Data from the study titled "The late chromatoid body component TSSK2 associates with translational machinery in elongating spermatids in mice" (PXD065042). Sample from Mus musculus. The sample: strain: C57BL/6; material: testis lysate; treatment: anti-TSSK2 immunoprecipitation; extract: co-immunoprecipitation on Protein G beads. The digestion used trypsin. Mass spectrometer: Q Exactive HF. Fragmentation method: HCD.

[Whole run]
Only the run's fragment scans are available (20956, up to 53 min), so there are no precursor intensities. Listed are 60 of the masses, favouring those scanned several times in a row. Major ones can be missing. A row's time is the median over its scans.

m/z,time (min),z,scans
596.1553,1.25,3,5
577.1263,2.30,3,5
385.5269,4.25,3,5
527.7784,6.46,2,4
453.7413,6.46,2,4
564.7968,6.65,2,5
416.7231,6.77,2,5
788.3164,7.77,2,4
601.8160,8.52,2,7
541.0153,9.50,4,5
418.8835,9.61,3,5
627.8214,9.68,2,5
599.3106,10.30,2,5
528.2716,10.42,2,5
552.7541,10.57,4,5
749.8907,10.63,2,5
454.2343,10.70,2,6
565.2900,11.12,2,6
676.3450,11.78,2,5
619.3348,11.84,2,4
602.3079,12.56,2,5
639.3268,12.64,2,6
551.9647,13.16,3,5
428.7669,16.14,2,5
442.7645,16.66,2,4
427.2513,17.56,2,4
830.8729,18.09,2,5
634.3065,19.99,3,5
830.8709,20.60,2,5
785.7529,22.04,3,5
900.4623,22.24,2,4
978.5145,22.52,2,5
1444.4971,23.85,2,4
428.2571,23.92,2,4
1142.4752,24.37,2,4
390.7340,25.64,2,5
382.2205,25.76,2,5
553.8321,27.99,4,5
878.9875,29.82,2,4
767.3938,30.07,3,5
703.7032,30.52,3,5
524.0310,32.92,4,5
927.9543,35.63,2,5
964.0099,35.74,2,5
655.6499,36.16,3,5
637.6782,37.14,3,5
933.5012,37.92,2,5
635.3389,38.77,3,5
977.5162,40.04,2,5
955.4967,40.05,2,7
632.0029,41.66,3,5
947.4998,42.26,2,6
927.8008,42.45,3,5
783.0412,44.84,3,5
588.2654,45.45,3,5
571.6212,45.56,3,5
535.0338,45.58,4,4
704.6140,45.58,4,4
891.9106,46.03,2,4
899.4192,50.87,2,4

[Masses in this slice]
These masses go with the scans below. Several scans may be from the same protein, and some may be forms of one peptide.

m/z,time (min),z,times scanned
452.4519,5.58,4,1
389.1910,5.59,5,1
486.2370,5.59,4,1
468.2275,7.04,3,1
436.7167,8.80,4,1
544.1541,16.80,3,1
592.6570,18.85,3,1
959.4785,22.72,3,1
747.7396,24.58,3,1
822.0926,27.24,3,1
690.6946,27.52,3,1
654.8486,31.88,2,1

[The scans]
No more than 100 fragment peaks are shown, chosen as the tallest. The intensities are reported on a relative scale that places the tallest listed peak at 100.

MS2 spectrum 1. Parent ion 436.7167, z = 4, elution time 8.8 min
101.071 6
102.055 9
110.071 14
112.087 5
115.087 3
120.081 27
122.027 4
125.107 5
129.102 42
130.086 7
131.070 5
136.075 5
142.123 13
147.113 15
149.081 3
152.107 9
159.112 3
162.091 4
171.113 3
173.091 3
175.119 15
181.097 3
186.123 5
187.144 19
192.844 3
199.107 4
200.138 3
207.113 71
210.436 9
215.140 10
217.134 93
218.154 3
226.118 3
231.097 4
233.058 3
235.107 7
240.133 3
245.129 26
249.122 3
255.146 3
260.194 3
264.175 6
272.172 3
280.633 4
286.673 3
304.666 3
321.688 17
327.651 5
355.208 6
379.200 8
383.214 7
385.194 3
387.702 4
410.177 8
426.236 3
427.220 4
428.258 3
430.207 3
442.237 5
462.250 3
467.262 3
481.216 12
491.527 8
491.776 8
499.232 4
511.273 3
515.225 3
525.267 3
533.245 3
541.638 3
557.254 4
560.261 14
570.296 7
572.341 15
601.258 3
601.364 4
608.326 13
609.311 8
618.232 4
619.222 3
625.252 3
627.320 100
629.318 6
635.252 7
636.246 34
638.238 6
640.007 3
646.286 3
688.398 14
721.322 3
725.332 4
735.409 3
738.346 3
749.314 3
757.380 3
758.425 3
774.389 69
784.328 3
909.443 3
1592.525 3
Fragment matches:
175.119: y1 +R
383.214: y3 +AH
511.273: y4 +Q
608.326: y5 +P
304.666: y5^2
625.252: b5
738.346: b6 +L
533.245: b9^2 +PTE
240.133: b2-H2O
101.071: immonium Q
102.055: immonium E
110.071: immonium H
112.087: immonium R-NH3
What it could be:
- KEDHDLPTEAPQAHR	fairly confident, 90%
From: Autism susceptibility gene 2 protein homolog (Auts2, A0A087WPF7)

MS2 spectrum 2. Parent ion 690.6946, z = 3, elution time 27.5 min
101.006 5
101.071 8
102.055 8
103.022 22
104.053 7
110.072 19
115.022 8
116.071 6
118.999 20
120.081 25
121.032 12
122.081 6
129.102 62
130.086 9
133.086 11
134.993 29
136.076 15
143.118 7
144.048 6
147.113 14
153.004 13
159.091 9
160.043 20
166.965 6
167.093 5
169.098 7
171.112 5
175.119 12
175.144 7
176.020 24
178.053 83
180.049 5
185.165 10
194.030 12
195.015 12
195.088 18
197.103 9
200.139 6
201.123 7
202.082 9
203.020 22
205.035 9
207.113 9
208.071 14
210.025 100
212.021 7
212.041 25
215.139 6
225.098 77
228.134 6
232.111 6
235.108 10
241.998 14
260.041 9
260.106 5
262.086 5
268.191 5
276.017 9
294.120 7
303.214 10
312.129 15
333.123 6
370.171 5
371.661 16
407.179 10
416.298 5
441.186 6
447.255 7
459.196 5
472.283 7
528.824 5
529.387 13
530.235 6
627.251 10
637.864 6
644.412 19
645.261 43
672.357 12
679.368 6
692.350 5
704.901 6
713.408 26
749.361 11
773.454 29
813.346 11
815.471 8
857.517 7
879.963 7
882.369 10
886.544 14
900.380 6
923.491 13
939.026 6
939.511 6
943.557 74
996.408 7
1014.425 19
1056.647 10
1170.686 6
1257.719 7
Fragment matches:
147.113: y1 +K
303.214: y2 +R
416.298: y3 +I
529.387: y4 +I
644.412: y5 +D
773.454: y6 +E
886.544: y7 +L
943.557: y8 +G
472.283: y8^2
1056.647: y9 +L
528.824: y9^2
1170.686: y10 +N
1257.719: y11 +S
713.408: y13^2 +PA
879.963: y16^2 +FAD
923.491: y17^2 +S
225.098: b2 +SH
312.129: b3 +S
459.196: b4 +F
530.235: b5 +A
645.261: b6 +D
371.661: b7^2 +P
813.346: b8 +A
407.179: b8^2
900.380: b9 +S
1014.425: b10 +N
129.102: y1-H2O
130.086: y1-NH3
200.139: y3-NH3^2
704.901: y13-NH3^2
294.120: b3-H2O
441.186: b4-H2O
627.251: b6-H2O
882.369: b9-H2O
996.408: b10-H2O
197.103: a2
143.118: internal LG-CO
169.098: internal PA
171.112: internal LG
202.082: internal SN
207.113: internal SF-CO
228.134: internal NL
235.108: internal SF
370.171: internal PASN
102.055: immonium E
110.072: immonium H
120.081: immonium F
What it could be:
- SHSFADPASNLGLEDIIRK	confident, 99%
From: Nuclear receptor corepressor 1 (Ncor1, Q60974)

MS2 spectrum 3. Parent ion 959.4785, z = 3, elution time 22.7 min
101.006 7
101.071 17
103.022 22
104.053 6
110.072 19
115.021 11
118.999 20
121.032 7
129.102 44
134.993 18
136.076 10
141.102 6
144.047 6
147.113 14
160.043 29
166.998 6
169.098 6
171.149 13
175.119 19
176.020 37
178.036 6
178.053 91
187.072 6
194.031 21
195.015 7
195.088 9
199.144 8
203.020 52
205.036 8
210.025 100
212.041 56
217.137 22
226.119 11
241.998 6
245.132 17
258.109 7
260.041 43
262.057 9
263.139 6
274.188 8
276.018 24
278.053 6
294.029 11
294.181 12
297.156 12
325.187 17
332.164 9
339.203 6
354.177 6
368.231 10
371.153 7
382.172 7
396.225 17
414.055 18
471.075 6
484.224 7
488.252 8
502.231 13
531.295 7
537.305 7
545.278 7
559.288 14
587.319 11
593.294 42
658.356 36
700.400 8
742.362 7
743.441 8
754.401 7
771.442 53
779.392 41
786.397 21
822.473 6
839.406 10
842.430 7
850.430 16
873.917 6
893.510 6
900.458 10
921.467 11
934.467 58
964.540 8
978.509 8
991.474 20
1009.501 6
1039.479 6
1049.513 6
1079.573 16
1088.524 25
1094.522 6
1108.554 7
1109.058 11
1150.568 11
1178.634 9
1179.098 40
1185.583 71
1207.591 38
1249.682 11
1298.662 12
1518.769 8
Fragment matches:
175.119: y1 +R
545.278: y4 +QQN
779.392: y6 +PH
850.430: y7 +A
921.467: y8 +A
1049.513: y9 +Q
1150.568: y10 +T
1518.769: y14
1179.098: y22^2
245.132: b2 +ML
332.164: b3 +S
786.397: y15-H2O^2
502.231: b5-H2O
217.137: a2
101.071: immonium Q
104.053: immonium M
110.072: immonium H
What it could be:
- MLSSTPPTQIAC(cam)APSAITQAAPHQQNR	fairly confident, 90%
From: Nuclear receptor corepressor 1 (Ncor1, Q60974)

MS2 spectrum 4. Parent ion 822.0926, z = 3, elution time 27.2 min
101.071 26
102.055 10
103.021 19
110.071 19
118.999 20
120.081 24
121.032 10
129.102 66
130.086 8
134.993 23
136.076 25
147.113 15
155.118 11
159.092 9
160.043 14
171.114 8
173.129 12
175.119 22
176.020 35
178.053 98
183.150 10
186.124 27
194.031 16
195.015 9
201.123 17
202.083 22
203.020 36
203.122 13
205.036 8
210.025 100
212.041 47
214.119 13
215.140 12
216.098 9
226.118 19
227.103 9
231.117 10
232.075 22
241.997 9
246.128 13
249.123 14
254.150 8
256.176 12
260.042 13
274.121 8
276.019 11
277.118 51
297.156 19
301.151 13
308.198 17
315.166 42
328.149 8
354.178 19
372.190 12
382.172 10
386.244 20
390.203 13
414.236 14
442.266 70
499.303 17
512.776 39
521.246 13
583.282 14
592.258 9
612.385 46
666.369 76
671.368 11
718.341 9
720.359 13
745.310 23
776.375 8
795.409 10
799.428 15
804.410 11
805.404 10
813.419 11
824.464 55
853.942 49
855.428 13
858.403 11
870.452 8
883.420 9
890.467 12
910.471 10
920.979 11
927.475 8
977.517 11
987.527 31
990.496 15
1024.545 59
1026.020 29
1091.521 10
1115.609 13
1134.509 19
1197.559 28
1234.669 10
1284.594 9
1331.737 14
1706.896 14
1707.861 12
Fragment matches:
175.119: y1 +R
499.303: y4 +PIN
612.385: y5 +L
824.464: y7 +PD
987.527: y8 +Y
1115.609: y9 +K
805.404: y13^2
1706.896: y14 +P
853.942: y14^2
910.471: y15^2 +I
990.496: y16^2 +C(cam)
1026.020: y17^2 +A
201.123: b2 +LS
315.166: b3 +N
414.236: b4 +V
855.428: b8
297.156: b3-H2O
173.129: a2
301.151: internal SNV
328.149: internal PET
372.190: internal SNVA
592.258: internal PETTY
720.359: internal PETTYK
102.055: immonium E
136.076: immonium Y
What it could be:
- LSNVAC(cam)IPETTYKYPDLPINR	confident, 99%
From: ATP-dependent RNA helicase TDRD9 (Tdrd9, Q14BI7)

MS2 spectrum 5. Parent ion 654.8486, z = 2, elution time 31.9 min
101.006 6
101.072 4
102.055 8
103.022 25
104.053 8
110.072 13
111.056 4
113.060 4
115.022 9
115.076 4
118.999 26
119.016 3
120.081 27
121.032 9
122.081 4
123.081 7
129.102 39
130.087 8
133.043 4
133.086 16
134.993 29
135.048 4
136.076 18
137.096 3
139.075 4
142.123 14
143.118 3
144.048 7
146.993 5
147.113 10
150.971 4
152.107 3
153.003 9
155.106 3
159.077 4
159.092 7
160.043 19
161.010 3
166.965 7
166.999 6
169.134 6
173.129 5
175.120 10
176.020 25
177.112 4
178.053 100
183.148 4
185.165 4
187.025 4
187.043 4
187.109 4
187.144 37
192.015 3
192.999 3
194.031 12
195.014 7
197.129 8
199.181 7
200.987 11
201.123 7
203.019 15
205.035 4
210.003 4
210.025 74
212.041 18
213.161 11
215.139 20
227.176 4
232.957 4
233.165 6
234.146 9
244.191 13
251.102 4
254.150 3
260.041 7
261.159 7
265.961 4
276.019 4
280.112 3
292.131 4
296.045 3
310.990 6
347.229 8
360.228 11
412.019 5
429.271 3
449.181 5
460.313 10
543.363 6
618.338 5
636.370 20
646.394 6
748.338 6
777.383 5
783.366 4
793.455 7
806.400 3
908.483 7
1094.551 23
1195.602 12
Fragment matches:
147.113: y1 +K
234.146: y2 +S
347.229: y3 +L
460.313: y4 +L
646.394: y5 +W
793.455: y6 +F
908.483: y7 +D
1094.551: y9 +GE
1195.602: y10 +T
215.139: b2 +IT
129.102: y1-H2O
130.087: y1-NH3
197.129: b2-H2O
254.150: b3-H2O
187.144: a2
102.055: immonium E
120.081: immonium F
159.092: immonium W
What it could be:
- ITGEDFWLLSK	confident, 99%
From: Leucine-rich repeat-containing protein 34 (Lrrc34, Q9DAM1)

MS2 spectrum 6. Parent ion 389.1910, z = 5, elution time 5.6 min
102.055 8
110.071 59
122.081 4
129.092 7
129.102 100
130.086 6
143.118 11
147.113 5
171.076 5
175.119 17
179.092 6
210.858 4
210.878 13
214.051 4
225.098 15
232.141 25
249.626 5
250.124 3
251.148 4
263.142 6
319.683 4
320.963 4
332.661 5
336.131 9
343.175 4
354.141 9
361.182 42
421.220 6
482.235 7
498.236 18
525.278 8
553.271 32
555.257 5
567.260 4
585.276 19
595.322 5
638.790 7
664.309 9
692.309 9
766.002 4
Fragment matches:
175.119: y1 +R
232.141: y2 +G
361.182: y3 +E
498.236: y4 +H
249.626: y4^2
585.276: y5 +S
638.790: y11^2
553.271: b5
482.235: b13^3
343.175: y3-H2O
567.260: y5-H2O
525.278: a5
225.098: internal SH
251.148: internal HL
336.131: internal ESH-H2O
354.141: internal ESH
692.309: internal PERDGH
102.055: immonium E
110.071: immonium H
What it could be:
- AKESHLPERDGHSHEGR	fairly confident, 90%
From: Autism susceptibility gene 2 protein homolog (Auts2, A0A087WPF7)

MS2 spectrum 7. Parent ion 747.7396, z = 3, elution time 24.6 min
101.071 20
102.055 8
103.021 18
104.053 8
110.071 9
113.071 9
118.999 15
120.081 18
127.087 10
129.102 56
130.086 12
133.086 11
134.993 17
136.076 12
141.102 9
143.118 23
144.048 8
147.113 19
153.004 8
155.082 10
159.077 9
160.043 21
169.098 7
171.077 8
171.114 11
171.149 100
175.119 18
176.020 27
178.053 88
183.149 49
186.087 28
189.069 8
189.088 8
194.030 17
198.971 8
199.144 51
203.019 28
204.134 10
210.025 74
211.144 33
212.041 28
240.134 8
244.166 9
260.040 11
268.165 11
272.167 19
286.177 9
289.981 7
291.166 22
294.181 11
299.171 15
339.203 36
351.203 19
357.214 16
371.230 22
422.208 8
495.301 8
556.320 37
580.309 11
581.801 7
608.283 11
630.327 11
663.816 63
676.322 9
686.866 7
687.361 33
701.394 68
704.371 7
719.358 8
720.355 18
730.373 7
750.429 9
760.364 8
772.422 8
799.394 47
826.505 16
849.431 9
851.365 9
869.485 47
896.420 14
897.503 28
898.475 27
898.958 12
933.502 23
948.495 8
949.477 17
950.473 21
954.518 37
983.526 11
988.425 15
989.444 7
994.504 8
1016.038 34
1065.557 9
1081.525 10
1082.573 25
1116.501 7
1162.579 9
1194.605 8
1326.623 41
Fragment matches:
175.119: y1 +R
701.394: y7
351.203: y7^2
869.485: y9 +PA
983.526: y10 +N
1016.038: y19^2
211.144: b2 +LP
580.309: b10^2
686.866: b12^2 +VN
183.149: a2
104.053: immonium M
What it could be:
- LPPPRLPPMC(cam)VNPAPGGTITR	fairly confident, 90%
From: ATP-dependent RNA helicase DHX30 (Dhx30, Q99PU8)

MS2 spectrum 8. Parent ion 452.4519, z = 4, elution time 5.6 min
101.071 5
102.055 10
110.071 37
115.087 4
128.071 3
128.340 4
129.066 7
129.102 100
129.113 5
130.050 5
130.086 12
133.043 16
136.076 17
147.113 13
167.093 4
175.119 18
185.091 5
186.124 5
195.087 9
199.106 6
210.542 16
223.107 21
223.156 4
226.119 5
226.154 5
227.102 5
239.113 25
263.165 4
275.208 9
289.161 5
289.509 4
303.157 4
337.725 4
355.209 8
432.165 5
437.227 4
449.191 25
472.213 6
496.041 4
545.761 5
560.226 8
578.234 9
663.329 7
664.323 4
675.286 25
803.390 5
Fragment matches:
175.119: y1 +R
289.161: y2 +N
449.191: y3 +C(cam)
578.234: y4 +E
675.286: y5 +P
239.113: b2 +TH
432.165: y3-NH3
560.226: y4-H2O
101.071: immonium Q
102.055: immonium E
110.071: immonium H
129.113: immonium R
133.043: immonium C(cam)
What it could be:
- THSGQRPHAC(cam)PEC(cam)NR	fairly confident, 90%
From: Zinc finger protein 48 (Znf48, Q3US17)

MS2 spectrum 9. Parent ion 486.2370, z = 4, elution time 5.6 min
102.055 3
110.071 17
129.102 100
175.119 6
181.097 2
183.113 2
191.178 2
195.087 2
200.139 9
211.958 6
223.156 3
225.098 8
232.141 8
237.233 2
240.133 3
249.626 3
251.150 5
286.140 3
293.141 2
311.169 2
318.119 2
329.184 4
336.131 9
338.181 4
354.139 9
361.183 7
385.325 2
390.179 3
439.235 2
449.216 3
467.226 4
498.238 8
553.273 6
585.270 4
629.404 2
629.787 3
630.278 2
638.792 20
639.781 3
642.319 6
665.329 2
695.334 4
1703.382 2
Same neutral mass as scan 6, in a different charge state and at about the same time. The peaks in common include scan 6's b5, y1, y2, y3, y4, y4^2, y5 and y11^2.
Fragment matches:
175.119: y1 +R
232.141: y2 +G
361.183: y3 +E
181.097: y3^2
498.238: y4 +H
249.626: y4^2
585.270: y5 +S
293.141: y5^2
390.179: y7^2 +GH
638.792: y11^2
695.334: y12^2 +L
200.139: b2 +AK
329.184: b3 +E
553.273: b5 +SH
629.787: y11-H2O^2
630.278: y11-NH3^2
183.113: b2-NH3
311.169: b3-H2O
336.131: internal ESH-H2O
338.181: internal SHL
354.139: internal ESH
467.226: internal ESHL
102.055: immonium E
110.071: immonium H
What it could be:
- AKESHLPERDGHSHEGR	confident, 99%
From: Autism susceptibility gene 2 protein homolog (Auts2, A0A087WPF7)

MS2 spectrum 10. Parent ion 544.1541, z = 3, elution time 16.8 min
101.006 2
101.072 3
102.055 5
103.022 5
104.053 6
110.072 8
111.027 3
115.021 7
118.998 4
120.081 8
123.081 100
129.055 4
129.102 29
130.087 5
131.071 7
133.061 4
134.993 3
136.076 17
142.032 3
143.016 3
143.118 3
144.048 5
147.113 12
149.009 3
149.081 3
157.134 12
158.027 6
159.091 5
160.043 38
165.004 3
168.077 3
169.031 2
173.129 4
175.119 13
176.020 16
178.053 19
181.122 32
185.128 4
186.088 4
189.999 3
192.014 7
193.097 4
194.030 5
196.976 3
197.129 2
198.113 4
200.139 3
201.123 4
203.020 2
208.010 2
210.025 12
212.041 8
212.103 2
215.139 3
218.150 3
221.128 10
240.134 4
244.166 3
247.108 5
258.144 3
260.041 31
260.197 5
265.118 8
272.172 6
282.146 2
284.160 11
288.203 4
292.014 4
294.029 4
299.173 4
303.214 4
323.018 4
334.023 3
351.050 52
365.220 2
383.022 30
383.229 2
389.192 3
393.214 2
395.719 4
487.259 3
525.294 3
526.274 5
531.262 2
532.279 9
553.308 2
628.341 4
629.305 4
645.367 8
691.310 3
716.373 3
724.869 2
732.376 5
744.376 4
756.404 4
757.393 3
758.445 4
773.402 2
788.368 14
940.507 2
Fragment matches: -
What it could be: no confident match

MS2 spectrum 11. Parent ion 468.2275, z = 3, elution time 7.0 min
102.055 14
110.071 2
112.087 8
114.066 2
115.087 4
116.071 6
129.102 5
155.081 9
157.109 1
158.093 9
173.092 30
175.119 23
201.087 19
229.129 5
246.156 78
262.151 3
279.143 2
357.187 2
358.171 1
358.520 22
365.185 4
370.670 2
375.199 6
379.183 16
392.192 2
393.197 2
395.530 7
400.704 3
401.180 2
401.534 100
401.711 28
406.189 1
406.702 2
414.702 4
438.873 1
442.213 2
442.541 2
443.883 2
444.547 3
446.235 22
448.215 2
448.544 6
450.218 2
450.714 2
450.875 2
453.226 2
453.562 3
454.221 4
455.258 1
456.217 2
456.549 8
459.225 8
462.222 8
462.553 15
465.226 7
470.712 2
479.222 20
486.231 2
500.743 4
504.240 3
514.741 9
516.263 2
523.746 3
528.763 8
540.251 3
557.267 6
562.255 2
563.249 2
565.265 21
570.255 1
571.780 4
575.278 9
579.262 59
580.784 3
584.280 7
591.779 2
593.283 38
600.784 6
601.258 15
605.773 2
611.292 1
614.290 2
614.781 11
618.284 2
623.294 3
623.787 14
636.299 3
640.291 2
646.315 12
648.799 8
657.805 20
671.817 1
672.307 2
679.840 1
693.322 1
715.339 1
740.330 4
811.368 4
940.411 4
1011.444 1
Fragment matches:
175.119: y1 +R
246.156: y2 +A
375.199: y3 +E
446.235: y4 +A
646.315: y13^2
459.225: b4
157.109: y1-H2O
158.093: y1-NH3
229.129: y2-NH3
357.187: y3-H2O
358.171: y3-NH3
486.231: y5-NH3
557.267: y6-NH3
614.290: y7-NH3
406.702: y9-NH3^2
811.368: b8-H2O
940.411: b10-NH3
1011.444: b11-NH3
462.222: p-H2O^3
462.553: p-NH3^3
102.055: immonium E
112.087: immonium R-NH3
What it could be:
- (pyro)-QYALDTPGAGAEAR	doubtful, 35%
- (pyro)-QYALDTPGAAGEAR	doubtful, 35%
- something else	doubtful, 30%
The peaks leave doubt about the order of one residue pair.

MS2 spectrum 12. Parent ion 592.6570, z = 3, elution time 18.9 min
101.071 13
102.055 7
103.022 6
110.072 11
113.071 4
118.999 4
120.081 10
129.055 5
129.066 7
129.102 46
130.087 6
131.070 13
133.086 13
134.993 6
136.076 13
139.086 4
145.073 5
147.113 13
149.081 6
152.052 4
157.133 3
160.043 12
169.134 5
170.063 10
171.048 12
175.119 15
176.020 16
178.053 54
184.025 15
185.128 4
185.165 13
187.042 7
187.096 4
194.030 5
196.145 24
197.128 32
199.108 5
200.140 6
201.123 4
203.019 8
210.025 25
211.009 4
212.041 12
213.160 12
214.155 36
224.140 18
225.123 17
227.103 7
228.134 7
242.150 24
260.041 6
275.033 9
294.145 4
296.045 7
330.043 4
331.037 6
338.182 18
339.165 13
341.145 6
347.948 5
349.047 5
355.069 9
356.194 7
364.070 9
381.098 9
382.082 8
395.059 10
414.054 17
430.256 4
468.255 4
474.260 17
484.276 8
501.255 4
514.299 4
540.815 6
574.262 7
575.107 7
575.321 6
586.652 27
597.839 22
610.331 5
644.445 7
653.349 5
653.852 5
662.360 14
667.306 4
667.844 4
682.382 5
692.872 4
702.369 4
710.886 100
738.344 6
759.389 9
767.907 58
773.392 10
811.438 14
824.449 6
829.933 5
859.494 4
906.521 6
Fragment matches:
175.119: y1 +R
811.438: y9
484.276: y10^2 +R
540.815: y11^2 +I
597.839: y12^2 +N
662.360: y13^2 +E
710.886: y14^2 +P
767.907: y15^2 +N
824.449: y16^2 +L
242.150: b2 +QL
356.194: b3 +N
653.349: y13-H2O^2
653.852: y13-NH3^2
702.369: y14-NH3^2
759.389: y15-NH3^2
224.140: b2-H2O
225.123: b2-NH3
338.182: b3-H2O
339.165: b3-NH3
474.260: b8-H2O^2
101.071: a1
214.155: a2
586.652: p-H2O^3
341.145: internal NPE
610.331: internal PENIR
102.055: immonium E
What it could be:
- QLNPENIRPGGPAGLSR	confident, 99%
From: ATP-dependent RNA helicase DHX30 (Dhx30, Q99PU8)

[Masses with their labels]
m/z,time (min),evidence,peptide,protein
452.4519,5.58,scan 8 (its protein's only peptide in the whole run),THSGQRPHAC(cam)PEC(cam)NR,Znf48 (rests on one peptide)
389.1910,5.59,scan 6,AKESHLPERDGHSHEGR,Auts2
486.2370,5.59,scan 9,AKESHLPERDGHSHEGR,Auts2
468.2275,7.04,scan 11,(pyro)-QYALDTPGAGAEAR (only a guess),-
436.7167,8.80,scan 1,KEDHDLPTEAPQAHR,Auts2
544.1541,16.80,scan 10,unknown,-
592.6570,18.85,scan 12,QLNPENIRPGGPAGLSR,Dhx30
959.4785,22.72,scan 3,MLSSTPPTQIAC(cam)APSAITQAAPHQQNR,Ncor1
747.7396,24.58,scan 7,LPPPRLPPMC(cam)VNPAPGGTITR,Dhx30
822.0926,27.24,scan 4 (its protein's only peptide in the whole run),LSNVAC(cam)IPETTYKYPDLPINR,Tdrd9 (rests on one peptide)
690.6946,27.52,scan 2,SHSFADPASNLGLEDIIRK,Ncor1
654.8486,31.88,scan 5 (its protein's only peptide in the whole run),ITGEDFWLLSK,Lrrc34 (rests on one peptide)

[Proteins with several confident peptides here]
- Scans 1, 6 and 9: 2 peptides of Autism susceptibility gene 2 protein homolog (Auts2, A0A087WPF7). These scans cover residues 911-927 and 987-1001 of its 1261 residues.
- Scans 2 and 3: 2 peptides of Nuclear receptor corepressor 1 (Ncor1, Q60974). These scans cover residues 2265-2283 and 2405-2431 of its 2453 residues.
- Scans 7 and 12: 2 peptides of ATP-dependent RNA helicase DHX30 (Dhx30, Q99PU8). These scans cover residues 44-64 and 190-206 of its 1217 residues.